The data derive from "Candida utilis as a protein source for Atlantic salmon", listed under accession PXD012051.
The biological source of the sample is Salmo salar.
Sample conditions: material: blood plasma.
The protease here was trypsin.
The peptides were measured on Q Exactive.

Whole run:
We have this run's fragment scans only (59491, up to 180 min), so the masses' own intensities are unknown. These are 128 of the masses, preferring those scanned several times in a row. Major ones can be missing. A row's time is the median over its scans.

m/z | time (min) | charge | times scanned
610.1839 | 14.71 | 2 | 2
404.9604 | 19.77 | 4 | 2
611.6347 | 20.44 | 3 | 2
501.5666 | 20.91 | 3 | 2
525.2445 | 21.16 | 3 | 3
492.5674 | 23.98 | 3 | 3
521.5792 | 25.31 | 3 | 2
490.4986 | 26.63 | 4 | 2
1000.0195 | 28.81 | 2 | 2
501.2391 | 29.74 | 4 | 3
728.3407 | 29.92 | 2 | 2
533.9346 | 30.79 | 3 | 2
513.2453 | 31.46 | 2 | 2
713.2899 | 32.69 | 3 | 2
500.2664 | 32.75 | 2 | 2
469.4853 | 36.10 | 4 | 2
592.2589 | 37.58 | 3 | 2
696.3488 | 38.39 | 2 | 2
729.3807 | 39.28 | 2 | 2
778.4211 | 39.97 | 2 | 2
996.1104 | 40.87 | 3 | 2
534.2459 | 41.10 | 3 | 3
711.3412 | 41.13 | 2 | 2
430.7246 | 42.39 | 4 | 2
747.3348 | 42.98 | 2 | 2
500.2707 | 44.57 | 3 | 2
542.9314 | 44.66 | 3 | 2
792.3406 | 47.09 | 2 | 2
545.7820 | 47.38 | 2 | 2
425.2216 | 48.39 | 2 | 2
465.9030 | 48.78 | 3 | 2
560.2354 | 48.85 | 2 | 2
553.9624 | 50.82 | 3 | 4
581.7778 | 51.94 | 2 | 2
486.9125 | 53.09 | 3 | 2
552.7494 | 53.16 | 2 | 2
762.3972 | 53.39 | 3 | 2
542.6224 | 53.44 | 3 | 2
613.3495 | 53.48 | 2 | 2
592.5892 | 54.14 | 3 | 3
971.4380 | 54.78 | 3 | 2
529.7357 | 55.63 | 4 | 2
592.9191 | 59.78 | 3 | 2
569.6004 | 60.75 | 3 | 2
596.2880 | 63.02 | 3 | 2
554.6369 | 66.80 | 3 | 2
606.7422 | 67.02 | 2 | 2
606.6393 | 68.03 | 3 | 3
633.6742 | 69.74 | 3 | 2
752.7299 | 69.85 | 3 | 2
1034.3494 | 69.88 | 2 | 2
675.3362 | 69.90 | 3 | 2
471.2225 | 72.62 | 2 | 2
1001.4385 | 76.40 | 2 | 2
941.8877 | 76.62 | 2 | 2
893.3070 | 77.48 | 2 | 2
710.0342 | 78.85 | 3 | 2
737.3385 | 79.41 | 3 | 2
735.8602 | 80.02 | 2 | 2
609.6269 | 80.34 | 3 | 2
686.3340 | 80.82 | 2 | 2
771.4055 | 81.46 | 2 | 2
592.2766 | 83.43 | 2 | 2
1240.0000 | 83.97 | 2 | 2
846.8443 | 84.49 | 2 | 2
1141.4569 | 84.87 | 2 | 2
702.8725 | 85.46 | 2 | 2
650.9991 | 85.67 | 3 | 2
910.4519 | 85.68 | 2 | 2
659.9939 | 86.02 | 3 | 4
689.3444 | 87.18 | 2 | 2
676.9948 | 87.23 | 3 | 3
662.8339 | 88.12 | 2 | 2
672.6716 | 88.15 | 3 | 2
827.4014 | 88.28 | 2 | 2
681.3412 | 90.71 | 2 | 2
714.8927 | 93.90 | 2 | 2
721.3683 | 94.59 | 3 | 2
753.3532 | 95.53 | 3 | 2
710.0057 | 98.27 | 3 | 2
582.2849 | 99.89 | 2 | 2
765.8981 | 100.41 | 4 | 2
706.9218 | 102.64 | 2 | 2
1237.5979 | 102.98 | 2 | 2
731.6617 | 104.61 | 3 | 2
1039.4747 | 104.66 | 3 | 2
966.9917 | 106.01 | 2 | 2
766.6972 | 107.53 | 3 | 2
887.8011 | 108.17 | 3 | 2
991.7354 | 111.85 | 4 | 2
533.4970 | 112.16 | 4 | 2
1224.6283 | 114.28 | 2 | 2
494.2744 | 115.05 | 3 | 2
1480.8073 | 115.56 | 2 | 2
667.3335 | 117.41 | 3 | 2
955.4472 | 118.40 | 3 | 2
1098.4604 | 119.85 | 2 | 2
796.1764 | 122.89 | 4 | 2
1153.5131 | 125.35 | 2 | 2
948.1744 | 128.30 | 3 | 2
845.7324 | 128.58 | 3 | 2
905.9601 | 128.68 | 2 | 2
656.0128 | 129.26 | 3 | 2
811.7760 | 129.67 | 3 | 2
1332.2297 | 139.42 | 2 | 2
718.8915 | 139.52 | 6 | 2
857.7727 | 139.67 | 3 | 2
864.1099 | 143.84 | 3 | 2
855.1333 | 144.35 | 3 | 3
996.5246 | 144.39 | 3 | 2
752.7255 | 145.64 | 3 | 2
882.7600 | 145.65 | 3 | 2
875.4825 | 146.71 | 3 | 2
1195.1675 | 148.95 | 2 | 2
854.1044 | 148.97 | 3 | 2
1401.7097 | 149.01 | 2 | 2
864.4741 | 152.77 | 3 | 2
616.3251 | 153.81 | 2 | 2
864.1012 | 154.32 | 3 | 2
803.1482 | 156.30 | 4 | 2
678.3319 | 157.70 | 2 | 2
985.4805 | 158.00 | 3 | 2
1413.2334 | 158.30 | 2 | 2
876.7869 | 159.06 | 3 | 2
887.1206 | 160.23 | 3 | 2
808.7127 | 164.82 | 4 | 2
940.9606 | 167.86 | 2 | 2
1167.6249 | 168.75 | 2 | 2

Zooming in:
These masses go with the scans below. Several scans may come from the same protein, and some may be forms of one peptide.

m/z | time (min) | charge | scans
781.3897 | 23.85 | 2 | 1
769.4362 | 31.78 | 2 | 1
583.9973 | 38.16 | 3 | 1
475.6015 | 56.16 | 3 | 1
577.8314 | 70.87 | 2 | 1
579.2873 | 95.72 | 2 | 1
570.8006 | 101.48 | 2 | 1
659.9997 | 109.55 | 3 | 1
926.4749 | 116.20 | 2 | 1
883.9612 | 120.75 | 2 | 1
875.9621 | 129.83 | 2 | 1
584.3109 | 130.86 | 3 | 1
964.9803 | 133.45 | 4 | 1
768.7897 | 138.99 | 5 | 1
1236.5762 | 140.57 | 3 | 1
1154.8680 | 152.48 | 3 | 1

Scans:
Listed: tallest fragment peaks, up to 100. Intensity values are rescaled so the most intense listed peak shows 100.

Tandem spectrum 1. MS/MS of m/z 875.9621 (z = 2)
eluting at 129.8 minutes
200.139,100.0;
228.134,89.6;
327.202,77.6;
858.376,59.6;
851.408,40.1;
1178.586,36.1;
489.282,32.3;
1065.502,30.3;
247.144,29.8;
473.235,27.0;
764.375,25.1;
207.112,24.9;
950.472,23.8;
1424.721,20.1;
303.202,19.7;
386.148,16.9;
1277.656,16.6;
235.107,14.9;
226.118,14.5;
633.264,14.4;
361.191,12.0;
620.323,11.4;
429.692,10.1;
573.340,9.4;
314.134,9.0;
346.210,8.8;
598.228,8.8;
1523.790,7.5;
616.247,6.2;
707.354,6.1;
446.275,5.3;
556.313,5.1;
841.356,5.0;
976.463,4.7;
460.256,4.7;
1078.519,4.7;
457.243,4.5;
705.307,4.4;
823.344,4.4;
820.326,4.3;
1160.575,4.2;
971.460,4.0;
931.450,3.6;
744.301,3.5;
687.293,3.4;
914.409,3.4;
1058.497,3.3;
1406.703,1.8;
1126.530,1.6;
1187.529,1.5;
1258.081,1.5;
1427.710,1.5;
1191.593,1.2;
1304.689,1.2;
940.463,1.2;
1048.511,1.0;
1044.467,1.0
Leading candidate: NIVFVIDVSGSMWGVK [99%]
Source protein: Inter-alpha-trypsin inhibitor heavy chain H2 (LOC106609267, A0A1S3SG78)
Assignments:
| m/z | ion |
|---|---|
| 303.202 | y3 |
| 489.282 | y4 |
| 620.323 | y5 |
| 707.354 | y6 |
| 764.375 | y7 |
| 851.408 | y8 |
| 950.472 | y9 |
| 1065.502 | y10 |
| 1178.586 | y11 |
| 1277.656 | y12 |
| 1424.721 | y13 |
| 1523.790 | y14 |
| 228.134 | b2 |
| 327.202 | b3 |
| 573.340 | b5 |
| 1160.575 | y11-H2O |
| 1406.703 | y13-H2O |
| 457.243 | b4-NH3 |
| 556.313 | b5-NH3 |
| 200.139 | a2 |
| 247.144 | internal VF |
| 346.210 | internal VFV |

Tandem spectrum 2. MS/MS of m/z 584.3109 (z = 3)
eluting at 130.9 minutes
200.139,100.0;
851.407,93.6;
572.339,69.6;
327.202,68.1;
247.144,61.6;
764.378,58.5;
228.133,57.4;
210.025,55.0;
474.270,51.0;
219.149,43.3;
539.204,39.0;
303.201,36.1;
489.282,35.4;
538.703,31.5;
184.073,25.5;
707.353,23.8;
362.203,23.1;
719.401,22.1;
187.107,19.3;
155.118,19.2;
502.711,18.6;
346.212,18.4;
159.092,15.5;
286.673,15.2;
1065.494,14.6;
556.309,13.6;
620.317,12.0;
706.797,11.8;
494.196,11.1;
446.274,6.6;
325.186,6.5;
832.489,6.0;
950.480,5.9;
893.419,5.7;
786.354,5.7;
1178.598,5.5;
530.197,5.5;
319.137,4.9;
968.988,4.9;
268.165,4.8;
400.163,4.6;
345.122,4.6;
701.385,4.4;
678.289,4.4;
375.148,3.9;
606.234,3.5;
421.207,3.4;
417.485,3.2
Same neutral mass as scan 1, at another charge. Shared peaks include scan 1's y4, y5, y6, y7, y8, y9, y10 and y11.
Leading candidate: NIVFVIDVSGSMWGVK [99%]
Source protein: Inter-alpha-trypsin inhibitor heavy chain H2 (LOC106609267, A0A1S3SG78)
Assignments:
| m/z | ion |
|---|---|
| 303.201 | y3 |
| 489.282 | y4 |
| 620.317 | y5 |
| 707.353 | y6 |
| 764.378 | y7 |
| 851.407 | y8 |
| 950.480 | y9 |
| 1065.494 | y10 |
| 1178.598 | y11 |
| 228.133 | b2 |
| 327.202 | b3 |
| 474.270 | b4 |
| 556.309 | b5-NH3 |
| 200.139 | a2 |
| 446.274 | a4 |
| 187.107 | internal VS |
| 219.149 | internal VF-CO |
| 247.144 | internal VF |
| 346.212 | internal VFV |
| 375.148 | internal MWG |
| 159.092 | Imm-W |

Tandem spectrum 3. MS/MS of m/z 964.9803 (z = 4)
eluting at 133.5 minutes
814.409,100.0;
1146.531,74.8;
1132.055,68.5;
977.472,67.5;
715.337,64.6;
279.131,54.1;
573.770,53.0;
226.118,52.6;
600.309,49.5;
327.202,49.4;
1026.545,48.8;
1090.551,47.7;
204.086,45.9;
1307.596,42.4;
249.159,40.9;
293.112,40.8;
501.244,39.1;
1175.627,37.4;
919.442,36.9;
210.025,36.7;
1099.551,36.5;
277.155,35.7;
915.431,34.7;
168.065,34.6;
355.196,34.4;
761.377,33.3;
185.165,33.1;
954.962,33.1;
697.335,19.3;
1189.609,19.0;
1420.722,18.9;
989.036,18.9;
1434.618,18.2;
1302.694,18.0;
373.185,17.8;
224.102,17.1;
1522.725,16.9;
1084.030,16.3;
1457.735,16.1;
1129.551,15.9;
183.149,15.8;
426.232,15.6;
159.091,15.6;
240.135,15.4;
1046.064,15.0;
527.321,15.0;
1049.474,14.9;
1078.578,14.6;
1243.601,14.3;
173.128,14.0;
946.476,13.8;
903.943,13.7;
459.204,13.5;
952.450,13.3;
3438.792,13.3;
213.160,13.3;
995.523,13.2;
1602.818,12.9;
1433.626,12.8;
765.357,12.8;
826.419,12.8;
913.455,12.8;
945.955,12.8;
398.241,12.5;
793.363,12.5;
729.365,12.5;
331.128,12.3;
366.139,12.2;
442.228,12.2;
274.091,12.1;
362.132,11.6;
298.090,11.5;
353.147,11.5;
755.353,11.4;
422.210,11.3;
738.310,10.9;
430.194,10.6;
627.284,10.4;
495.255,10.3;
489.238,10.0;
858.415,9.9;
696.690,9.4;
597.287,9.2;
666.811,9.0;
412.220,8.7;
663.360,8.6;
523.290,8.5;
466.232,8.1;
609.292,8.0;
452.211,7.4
Leading candidate: LVPQFQVDVYIYEPSGIASVETLN[Deamidated]TLGEHFSGM[Oxidation]AK [30%]
Source protein: a variant or close relative of Inter-alpha-trypsin inhibitor heavy chain H2 (LOC106609267, A0A1S3SG78), if the peptide is right
Assignments:
| m/z | ion |
|---|---|
| 422.210 | y4 |
| 793.363 | y7 |
| 597.287 | y11(2+) |
| 1522.725 | y14 |
| 919.442 | y17(2+) |
| 954.962 | y18(2+) |
| 1132.055 | y22(2+) |
| 977.472 | y27(3+) |
| 213.160 | b2 |
| 1026.545 | b9 |
| 1189.609 | b10 |
| 1302.694 | b11 |
| 729.365 | y7-CH4SO |
| 858.415 | y8-CH4SO |
| 915.431 | y9-CH4SO |
| 945.955 | y18-H2O(2+) |
| 185.165 | a2 |

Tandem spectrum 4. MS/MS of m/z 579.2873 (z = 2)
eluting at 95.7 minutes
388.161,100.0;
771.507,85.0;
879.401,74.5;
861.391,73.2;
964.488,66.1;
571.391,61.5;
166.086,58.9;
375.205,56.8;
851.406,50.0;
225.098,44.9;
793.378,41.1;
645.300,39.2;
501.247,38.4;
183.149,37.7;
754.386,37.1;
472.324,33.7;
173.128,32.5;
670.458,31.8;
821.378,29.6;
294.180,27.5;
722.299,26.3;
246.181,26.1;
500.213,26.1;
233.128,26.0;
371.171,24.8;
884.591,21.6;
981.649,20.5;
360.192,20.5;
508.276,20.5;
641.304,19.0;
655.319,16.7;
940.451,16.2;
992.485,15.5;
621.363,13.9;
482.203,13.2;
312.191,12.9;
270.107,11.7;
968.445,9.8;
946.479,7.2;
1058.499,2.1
Leading candidate: VMREEFSLF [98%]
Source protein: Inter-alpha-trypsin inhibitor heavy chain H2 (LOC106609267, A0A1S3SG78)
Assignments:
| m/z | ion |
|---|---|
| 166.086 | y1 |
| 1058.499 | y8 |
| 645.300 | b5 |
| 879.401 | b7 |
| 992.485 | b8 |
| 861.391 | b7-H2O |
| 851.406 | a7 |
| 964.488 | a8 |

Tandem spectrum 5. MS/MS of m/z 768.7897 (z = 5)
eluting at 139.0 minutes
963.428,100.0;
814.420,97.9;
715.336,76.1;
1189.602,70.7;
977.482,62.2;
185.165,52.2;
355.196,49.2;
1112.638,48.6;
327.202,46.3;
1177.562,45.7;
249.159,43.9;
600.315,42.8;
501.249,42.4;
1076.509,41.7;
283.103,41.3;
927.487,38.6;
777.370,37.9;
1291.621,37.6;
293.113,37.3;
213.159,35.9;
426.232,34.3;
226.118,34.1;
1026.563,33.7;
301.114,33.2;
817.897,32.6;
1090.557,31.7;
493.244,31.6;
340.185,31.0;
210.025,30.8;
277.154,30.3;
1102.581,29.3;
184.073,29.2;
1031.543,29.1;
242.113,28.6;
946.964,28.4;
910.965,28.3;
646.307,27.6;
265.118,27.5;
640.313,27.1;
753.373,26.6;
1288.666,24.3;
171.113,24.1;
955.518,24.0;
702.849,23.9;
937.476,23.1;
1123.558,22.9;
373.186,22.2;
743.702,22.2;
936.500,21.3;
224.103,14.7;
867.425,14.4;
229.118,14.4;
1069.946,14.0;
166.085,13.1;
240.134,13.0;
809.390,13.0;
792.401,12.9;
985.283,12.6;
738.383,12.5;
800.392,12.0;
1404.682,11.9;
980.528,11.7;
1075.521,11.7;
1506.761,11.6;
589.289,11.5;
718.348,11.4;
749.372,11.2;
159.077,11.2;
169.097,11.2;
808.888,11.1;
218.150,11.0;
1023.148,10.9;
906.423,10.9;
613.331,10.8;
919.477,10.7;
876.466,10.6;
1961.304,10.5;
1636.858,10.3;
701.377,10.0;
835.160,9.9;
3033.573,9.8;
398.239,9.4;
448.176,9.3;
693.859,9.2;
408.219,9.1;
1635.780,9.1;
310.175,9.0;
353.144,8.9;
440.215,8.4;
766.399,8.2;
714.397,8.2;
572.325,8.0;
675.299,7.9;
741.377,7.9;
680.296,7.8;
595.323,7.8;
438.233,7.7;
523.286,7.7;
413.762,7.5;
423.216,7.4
Leading candidate: LVPQFQVDVYIYEPSGIASVETLNTLGEHFSGMAK [99%]
Source protein: a variant or close relative of Inter-alpha-trypsin inhibitor heavy chain H2 (LOC106609267, A0A1S3SG78)
Assignments:
| m/z | ion |
|---|---|
| 218.150 | y2 |
| 493.244 | y5 |
| 640.313 | y6 |
| 777.370 | y7 |
| 906.423 | y8 |
| 963.428 | y9 |
| 1076.509 | y10 |
| 1177.562 | y11 |
| 589.289 | y11(2+) |
| 1291.621 | y12 |
| 646.307 | y12(2+) |
| 1404.682 | y13 |
| 702.849 | y13(2+) |
| 753.373 | y14(2+) |
| 817.897 | y15(2+) |
| 867.425 | y16(2+) |
| 1123.558 | y22(2+) |
| 749.372 | y22(3+) |
| 792.401 | y23(3+) |
| 213.159 | b2 |
| 927.487 | b8 |
| 1026.563 | b9 |
| 1189.602 | b10 |
| 808.888 | y15-H2O(2+) |
| 809.390 | y15-NH3(2+) |
| 937.476 | y18-H2O(2+) |
| 185.165 | a2 |
| 224.103 | internal PSG-H2O |
| 242.113 | internal PSG |
| 355.196 | internal PSGI |
| 373.186 | internal PQF |
| 426.232 | internal PSGIA |
| 440.215 | internal YIY |
| 600.315 | internal PQFQV |
| 715.336 | internal PQFQVD |

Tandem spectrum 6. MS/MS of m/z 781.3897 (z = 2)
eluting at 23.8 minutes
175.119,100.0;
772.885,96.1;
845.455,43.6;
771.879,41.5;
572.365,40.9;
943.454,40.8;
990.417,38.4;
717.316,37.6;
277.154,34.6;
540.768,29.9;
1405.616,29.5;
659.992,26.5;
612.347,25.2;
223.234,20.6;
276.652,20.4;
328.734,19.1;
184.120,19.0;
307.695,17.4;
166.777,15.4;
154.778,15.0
Leading candidate: IYTSHDASDQIRR [90%]
Source protein: Inter-alpha-trypsin inhibitor heavy chain H2 (LOC106609267, A0A1S3SG78)
Assignments:
| m/z | ion |
|---|---|
| 175.119 | y1 |
| 572.365 | y4 |
| 845.455 | y7 |
| 277.154 | b2 |
| 717.316 | b6 |
| 990.417 | b9 |
| 943.454 | y8-NH3 |
| 540.768 | y9-NH3(2+) |
| 772.885 | parent-NH3(2+) |

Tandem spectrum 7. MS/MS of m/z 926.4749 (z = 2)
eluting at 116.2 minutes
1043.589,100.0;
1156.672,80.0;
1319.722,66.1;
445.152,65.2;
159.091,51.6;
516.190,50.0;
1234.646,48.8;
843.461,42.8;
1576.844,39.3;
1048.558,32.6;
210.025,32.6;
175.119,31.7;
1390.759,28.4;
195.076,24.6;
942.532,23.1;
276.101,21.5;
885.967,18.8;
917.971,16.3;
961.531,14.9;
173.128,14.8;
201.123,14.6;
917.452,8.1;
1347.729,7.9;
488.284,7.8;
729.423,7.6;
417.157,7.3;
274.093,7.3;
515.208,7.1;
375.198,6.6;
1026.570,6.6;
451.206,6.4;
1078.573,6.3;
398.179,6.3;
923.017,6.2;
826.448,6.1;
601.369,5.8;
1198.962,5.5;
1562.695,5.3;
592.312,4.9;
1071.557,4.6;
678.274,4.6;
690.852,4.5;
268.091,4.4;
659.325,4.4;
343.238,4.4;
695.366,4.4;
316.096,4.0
Leading candidate: QM[Oxidation]WAYITVNQLLAER [99%]
Source protein: Inter-alpha-trypsin inhibitor heavy chain H2 (LOC106609267, A0A1S3SG78)
Assignments:
| m/z | ion |
|---|---|
| 175.119 | y1 |
| 375.198 | y3 |
| 488.284 | y4 |
| 601.369 | y5 |
| 729.423 | y6 |
| 843.461 | y7 |
| 942.532 | y8 |
| 1043.589 | y9 |
| 1156.672 | y10 |
| 1319.722 | y11 |
| 1390.759 | y12 |
| 1576.844 | y13 |
| 276.101 | b2 |
| 826.448 | y7-NH3 |
| 1026.570 | y9-NH3 |
| 398.179 | b3-CH4SO |
| 445.152 | b3-NH3 |
| 515.208 | b4-H2O |
| 516.190 | b4-NH3 |
| 678.274 | b5-H2O |
| 917.452 | parent-H2O(2+) |
| 917.971 | parent-NH3(2+) |
| 173.128 | internal TV-CO |
| 201.123 | internal TV |
| 159.091 | Imm-W |

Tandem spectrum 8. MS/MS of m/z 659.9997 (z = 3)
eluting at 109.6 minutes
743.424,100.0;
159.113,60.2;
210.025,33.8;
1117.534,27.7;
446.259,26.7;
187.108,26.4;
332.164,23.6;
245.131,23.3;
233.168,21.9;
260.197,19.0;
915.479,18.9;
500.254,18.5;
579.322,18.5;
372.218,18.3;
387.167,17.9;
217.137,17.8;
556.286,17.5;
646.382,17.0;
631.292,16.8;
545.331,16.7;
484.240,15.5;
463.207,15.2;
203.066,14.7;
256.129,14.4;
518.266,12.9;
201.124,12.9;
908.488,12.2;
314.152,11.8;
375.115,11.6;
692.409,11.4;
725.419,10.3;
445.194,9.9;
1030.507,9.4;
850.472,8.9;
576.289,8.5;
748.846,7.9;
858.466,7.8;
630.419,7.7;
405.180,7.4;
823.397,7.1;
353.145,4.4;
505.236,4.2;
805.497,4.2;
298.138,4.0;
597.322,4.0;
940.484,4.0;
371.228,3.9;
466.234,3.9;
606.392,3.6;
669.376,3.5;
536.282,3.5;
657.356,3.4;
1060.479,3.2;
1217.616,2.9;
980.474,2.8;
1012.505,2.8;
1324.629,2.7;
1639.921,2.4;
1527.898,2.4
Leading candidate: SVSMIMLVSDGDPTVGEIK [99%]
Source protein: Inter-alpha-trypsin inhibitor heavy chain H2 (LOC106609267, A0A1S3SG78)
Assignments:
| m/z | ion |
|---|---|
| 260.197 | y2 |
| 446.259 | y4 |
| 545.331 | y5 |
| 646.382 | y6 |
| 743.424 | y7 |
| 372.218 | y7(2+) |
| 858.466 | y8 |
| 915.479 | y9 |
| 1030.507 | y10 |
| 1117.534 | y11 |
| 187.108 | b2 |
| 405.180 | b4 |
| 518.266 | b5 |
| 371.228 | y3-H2O |
| 725.419 | y7-H2O |
| 1012.505 | y10-H2O |
| 256.129 | b3-H2O |
| 387.167 | b4-H2O |
| 500.254 | b5-H2O |
| 631.292 | b6-H2O |
| 159.113 | a2 |
| 201.124 | internal TV |
| 203.066 | internal SD |
| 217.137 | internal MI-CO |
| 245.131 | internal MI |
| 314.152 | internal SMI-H2O |
| 332.164 | internal SMI |
| 375.115 | internal SDGD |
| 463.207 | internal SMIM |
| 484.240 | internal PTVGE |
| 597.322 | internal PTVGEI |

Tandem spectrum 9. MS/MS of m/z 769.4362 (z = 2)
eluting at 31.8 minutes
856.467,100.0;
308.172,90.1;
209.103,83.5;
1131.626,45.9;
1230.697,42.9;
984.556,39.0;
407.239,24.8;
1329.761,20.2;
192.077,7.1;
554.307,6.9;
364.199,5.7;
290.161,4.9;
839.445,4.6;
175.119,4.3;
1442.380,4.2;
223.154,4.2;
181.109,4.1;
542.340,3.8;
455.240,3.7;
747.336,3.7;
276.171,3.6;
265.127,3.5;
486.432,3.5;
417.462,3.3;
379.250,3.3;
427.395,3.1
Leading candidate: AHVVFKPSLQQQR [99%]
Source protein: Inter-alpha-trypsin inhibitor heavy chain H2 (LOC106609267, A0A1S3SG78)
Assignments:
| m/z | ion |
|---|---|
| 175.119 | y1 |
| 856.467 | y7 |
| 984.556 | y8 |
| 1131.626 | y9 |
| 1230.697 | y10 |
| 1329.761 | y11 |
| 209.103 | b2 |
| 308.172 | b3 |
| 407.239 | b4 |
| 554.307 | b5 |
| 839.445 | y7-NH3 |
| 290.161 | b3-H2O |
| 181.109 | a2 |
| 276.171 | internal FK |

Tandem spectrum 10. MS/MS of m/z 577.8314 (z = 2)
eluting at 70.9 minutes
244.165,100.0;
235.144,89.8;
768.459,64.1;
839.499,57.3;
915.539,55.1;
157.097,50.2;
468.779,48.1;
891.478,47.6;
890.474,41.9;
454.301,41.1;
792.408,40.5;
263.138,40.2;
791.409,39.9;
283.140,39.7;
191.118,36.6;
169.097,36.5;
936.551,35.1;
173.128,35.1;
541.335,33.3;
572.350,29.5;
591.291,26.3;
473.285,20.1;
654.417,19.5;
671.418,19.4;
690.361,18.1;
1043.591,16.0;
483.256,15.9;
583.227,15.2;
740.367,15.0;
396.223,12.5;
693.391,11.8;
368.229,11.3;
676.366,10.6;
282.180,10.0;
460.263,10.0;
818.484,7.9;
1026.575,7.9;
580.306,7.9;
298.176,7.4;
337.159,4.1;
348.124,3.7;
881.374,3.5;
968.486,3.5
Leading candidate: FAPANLSPLPK [99%]
Source protein: Inter-alpha-trypsin inhibitor heavy chain H2 (LOC106609267, A0A1S3SG78)
Assignments:
| m/z | ion |
|---|---|
| 244.165 | y2 |
| 454.301 | y4 |
| 541.335 | y5 |
| 654.417 | y6 |
| 768.459 | y7 |
| 839.499 | y8 |
| 936.551 | y9 |
| 468.779 | y9(2+) |
| 460.263 | y9-NH3(2+) |
| 191.118 | a2 |
| 283.140 | internal PAN |
| 298.176 | internal LSP |
| 396.223 | internal PANL |
| 483.256 | internal PANLS |
| 580.306 | internal PANLSP |

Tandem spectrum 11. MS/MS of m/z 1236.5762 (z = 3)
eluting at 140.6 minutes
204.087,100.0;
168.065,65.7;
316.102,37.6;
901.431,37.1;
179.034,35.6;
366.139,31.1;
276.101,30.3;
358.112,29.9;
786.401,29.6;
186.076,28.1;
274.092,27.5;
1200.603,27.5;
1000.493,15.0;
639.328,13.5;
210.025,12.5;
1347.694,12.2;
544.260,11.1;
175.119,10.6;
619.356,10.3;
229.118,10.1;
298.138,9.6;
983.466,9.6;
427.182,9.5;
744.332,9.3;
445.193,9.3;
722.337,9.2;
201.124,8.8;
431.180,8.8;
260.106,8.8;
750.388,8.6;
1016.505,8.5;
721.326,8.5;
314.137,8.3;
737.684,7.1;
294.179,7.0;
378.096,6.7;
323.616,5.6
Leading candidate: MKQTVEAM[Oxidation]QTILDDLTMDDYFSIVDFNHNVR with an M+2 precursor [20%] or M[Oxidation]KQTVEAMQTILDDLTMDDYFSIVDFNHNVR with an M+2 precursor [20%] or MKQTVEAMQTILDDLTM[Oxidation]DDYFSIVDFNHNVR with an M+2 precursor [20%] or M[Oxidation]KQTVEAMQ[Deamidated]TILDDLTMDDYFSIVDFNHNVR with an M+1 precursor [10%]
Source protein: Inter-alpha-trypsin inhibitor heavy chain H2 (LOC106609267, A0A1S3SG78), if the peptide is right
Assignments under the best match:
| m/z | ion |
|---|---|
| 175.119 | y1 |
| 639.328 | y5 |
| 786.401 | y6 |
| 901.431 | y7 |
| 1000.493 | y8 |
| 1200.603 | y10 |
| 1347.694 | y11 |
| 983.466 | b17(2+) |
| 445.193 | internal DDLT |

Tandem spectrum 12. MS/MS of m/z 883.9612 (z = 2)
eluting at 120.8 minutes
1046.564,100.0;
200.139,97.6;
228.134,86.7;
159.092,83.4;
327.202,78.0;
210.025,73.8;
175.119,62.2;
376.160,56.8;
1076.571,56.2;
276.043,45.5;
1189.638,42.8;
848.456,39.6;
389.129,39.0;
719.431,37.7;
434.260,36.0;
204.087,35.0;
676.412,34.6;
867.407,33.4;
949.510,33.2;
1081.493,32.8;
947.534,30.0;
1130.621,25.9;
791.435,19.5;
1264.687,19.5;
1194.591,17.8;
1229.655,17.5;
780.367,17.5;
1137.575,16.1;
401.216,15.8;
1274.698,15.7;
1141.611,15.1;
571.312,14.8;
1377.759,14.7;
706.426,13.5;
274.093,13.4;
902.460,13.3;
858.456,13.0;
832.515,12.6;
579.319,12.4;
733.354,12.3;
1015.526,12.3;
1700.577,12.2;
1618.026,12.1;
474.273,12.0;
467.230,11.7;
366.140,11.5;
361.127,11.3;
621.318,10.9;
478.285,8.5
Relative to scan 2, the neutral mass is about 16.00 Da heavier. The peaks in common include that scan's b2, b3 and b4. Shifted by that mass: that scan's y7 to 780.367, y8 to 867.407, y10 to 1081.493, y11 to 1194.591.
Leading candidate: NIVFVIDVSGSM[Oxidation]WGVK [90%]
Source protein: Inter-alpha-trypsin inhibitor heavy chain H2 (LOC106609267, A0A1S3SG78)
Assignments:
| m/z | ion |
|---|---|
| 780.367 | y7 |
| 867.407 | y8 |
| 1081.493 | y10 |
| 1194.591 | y11 |
| 228.134 | b2 |
| 327.202 | b3 |
| 474.273 | b4 |
| 1229.655 | y12-CH4SO |
| 200.139 | a2 |
| 159.092 | Imm-W |

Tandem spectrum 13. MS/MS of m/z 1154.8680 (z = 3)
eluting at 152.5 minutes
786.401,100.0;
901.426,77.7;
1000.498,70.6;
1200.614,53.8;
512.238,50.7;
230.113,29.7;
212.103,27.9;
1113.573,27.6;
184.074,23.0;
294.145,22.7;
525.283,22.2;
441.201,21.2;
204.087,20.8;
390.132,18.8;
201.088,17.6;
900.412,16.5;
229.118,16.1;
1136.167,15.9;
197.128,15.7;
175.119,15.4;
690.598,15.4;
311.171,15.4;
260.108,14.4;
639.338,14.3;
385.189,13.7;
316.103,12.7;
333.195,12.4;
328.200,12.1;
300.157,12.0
Leading candidate: QTVEAM[Oxidation]QTILDDLTM[Oxidation]DDYFSIVDFNHNVR [90%]
Source protein: Inter-alpha-trypsin inhibitor heavy chain H2 (LOC106609267, A0A1S3SG78)
Assignments:
| m/z | ion |
|---|---|
| 175.119 | y1 |
| 525.283 | y4 |
| 639.338 | y5 |
| 786.401 | y6 |
| 901.426 | y7 |
| 1000.498 | y8 |
| 1113.573 | y9 |
| 1200.614 | y10 |
| 230.113 | b2 |
| 385.189 | y6-NH3(2+) |
| 212.103 | b2-H2O |
| 311.171 | b3-H2O |
| 441.201 | b4-NH3 |
| 512.238 | b5-NH3 |
| 201.088 | internal EA |
| 229.118 | internal VE |
| 300.157 | internal VEA |

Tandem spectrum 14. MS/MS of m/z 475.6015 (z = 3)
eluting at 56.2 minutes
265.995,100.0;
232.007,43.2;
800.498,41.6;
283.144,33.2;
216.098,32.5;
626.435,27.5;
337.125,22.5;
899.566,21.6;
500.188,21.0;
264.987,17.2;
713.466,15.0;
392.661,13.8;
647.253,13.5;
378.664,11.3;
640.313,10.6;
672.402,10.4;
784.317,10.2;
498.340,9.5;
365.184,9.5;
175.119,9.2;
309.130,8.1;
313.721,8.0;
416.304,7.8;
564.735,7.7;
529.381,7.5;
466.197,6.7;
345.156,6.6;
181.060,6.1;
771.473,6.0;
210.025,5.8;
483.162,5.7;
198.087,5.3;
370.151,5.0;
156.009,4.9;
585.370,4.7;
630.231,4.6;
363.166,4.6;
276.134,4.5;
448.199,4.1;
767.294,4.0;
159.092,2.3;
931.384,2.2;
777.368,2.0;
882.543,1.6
Leading candidate: FYSQVSSPLLRK [99%]
Source protein: Inter-alpha-trypsin inhibitor heavy chain H2 (LOC106609267, A0A1S3SG78)
Assignments:
| m/z | ion |
|---|---|
| 529.381 | y4 |
| 626.435 | y5 |
| 313.721 | y5(2+) |
| 713.466 | y6 |
| 800.498 | y7 |
| 899.566 | y8 |
| 882.543 | y8-NH3 |
| 283.144 | a2 |

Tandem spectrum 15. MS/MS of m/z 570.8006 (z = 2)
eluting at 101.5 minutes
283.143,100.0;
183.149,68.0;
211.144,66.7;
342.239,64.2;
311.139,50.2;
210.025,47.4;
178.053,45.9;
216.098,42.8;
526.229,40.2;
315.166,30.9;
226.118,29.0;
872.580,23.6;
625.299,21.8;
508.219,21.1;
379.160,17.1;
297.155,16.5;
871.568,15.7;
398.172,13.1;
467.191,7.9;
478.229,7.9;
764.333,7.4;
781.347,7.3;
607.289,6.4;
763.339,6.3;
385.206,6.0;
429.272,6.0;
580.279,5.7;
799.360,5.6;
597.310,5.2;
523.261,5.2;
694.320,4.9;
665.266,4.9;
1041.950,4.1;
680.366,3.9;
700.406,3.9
Leading candidate: FYSQVSSPLL [99%]
Source protein: Inter-alpha-trypsin inhibitor heavy chain H2 (LOC106609267, A0A1S3SG78)
Assignments:
| m/z | ion |
|---|---|
| 342.239 | y3 |
| 429.272 | y4 |
| 311.139 | b2 |
| 398.172 | b3 |
| 526.229 | b4 |
| 625.299 | b5 |
| 799.360 | b7 |
| 508.219 | b4-H2O |
| 607.289 | b5-H2O |
| 694.320 | b6-H2O |
| 781.347 | b7-H2O |
| 283.143 | a2 |
| 183.149 | internal PL-CO |
| 211.144 | internal PL |
| 216.098 | internal SQ |
| 297.155 | internal SQV-H2O |
| 315.166 | internal SQV |
| 379.160 | internal YSQ |
| 385.206 | internal SSPL |
| 478.229 | internal YSQV |

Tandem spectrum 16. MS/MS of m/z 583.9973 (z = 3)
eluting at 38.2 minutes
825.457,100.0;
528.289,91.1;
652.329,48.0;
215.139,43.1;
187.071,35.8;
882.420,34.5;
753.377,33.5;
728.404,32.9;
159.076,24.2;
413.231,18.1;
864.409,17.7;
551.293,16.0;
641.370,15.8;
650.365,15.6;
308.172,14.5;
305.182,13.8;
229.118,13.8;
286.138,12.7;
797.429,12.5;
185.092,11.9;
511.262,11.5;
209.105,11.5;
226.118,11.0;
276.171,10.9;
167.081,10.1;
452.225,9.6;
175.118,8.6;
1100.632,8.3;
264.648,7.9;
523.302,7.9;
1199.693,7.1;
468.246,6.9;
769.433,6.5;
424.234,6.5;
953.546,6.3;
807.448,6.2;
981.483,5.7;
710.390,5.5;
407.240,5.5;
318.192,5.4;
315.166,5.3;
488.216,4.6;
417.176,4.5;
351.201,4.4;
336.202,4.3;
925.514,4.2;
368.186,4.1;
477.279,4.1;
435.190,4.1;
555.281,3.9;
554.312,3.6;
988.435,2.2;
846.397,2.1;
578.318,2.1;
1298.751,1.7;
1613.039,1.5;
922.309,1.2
Leading candidate: DKAHVVFKPSLPQQR [99%]
Source protein: a variant or close relative of Inter-alpha-trypsin inhibitor heavy chain H2 (LOC106609267, A0A1S3SG78)
Assignments:
| m/z | ion |
|---|---|
| 175.118 | y1 |
| 528.289 | y4 |
| 264.648 | y4(2+) |
| 641.370 | y5 |
| 728.404 | y6 |
| 825.457 | y7 |
| 413.231 | y7(2+) |
| 953.546 | y8 |
| 477.279 | y8(2+) |
| 1100.632 | y9 |
| 1199.693 | y10 |
| 1298.751 | y11 |
| 315.166 | b3 |
| 452.225 | b4 |
| 551.293 | b5 |
| 650.365 | b6 |
| 797.429 | b7 |
| 925.514 | b8 |
| 511.262 | y4-NH3 |
| 710.390 | y6-H2O |
| 807.448 | y7-H2O |
| 226.118 | b2-H2O |
| 769.433 | a7 |
| 578.318 | parent-NH3(3+) |
| 167.081 | internal PS-H2O |
| 185.092 | internal PS |
| 276.171 | internal FK |
| 308.172 | internal AHV |
| 336.202 | internal HVV |
| 407.240 | internal AHVV |

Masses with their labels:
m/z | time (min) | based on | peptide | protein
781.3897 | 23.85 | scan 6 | IYTSHDASDQIRR | Inter-alpha-trypsin inhibitor heavy chain H2 (A0A1S3SG78)
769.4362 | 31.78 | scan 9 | AHVVFKPSLQQQR | Inter-alpha-trypsin inhibitor heavy chain H2 (A0A1S3SG78)
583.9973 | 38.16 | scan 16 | DKAHVVFKPSLPQQR | a variant or close relative of Inter-alpha-trypsin inhibitor heavy chain H2 (A0A1S3SG78)
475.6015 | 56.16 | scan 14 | FYSQVSSPLLRK | Inter-alpha-trypsin inhibitor heavy chain H2 (A0A1S3SG78)
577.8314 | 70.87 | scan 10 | FAPANLSPLPK | Inter-alpha-trypsin inhibitor heavy chain H2 (A0A1S3SG78)
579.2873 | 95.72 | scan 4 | VMREEFSLF | Inter-alpha-trypsin inhibitor heavy chain H2 (A0A1S3SG78)
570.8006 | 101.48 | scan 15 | FYSQVSSPLL | Inter-alpha-trypsin inhibitor heavy chain H2 (A0A1S3SG78)
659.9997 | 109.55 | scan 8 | SVSMIMLVSDGDPTVGEIK | Inter-alpha-trypsin inhibitor heavy chain H2 (A0A1S3SG78)
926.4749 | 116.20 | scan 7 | QM[Oxidation]WAYITVNQLLAER | Inter-alpha-trypsin inhibitor heavy chain H2 (A0A1S3SG78)
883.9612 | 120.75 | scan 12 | NIVFVIDVSGSM[Oxidation]WGVK | Inter-alpha-trypsin inhibitor heavy chain H2 (A0A1S3SG78)
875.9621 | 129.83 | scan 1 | NIVFVIDVSGSMWGVK | Inter-alpha-trypsin inhibitor heavy chain H2 (A0A1S3SG78)
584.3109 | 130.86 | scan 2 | NIVFVIDVSGSMWGVK | Inter-alpha-trypsin inhibitor heavy chain H2 (A0A1S3SG78)
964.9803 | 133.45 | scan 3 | LVPQFQVDVYIYEPSGIASVETLN[Deamidated]TLGEHFSGM[Oxidation]AK (only a guess) | a variant or close relative of Inter-alpha-trypsin inhibitor heavy chain H2 (A0A1S3SG78), if the peptide is right
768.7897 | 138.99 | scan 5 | LVPQFQVDVYIYEPSGIASVETLNTLGEHFSGMAK | a variant or close relative of Inter-alpha-trypsin inhibitor heavy chain H2 (A0A1S3SG78)
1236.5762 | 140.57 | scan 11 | MKQTVEAM[Oxidation]QTILDDLTMDDYFSIVDFNHNVR with an M+2 precursor (only a guess) | Inter-alpha-trypsin inhibitor heavy chain H2 (A0A1S3SG78), if the peptide is right
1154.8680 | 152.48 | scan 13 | QTVEAM[Oxidation]QTILDDLTM[Oxidation]DDYFSIVDFNHNVR | Inter-alpha-trypsin inhibitor heavy chain H2 (A0A1S3SG78)

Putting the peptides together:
- Scans 1, 2, 4, 5, 6, 7, 8, 9, 10, 12, 13, 14, 15 and 16: 12 peptides of Inter-alpha-trypsin inhibitor heavy chain H2 (LOC106609267, A0A1S3SG78) or of its close relatives. Scans 3 and 11 may belong here too.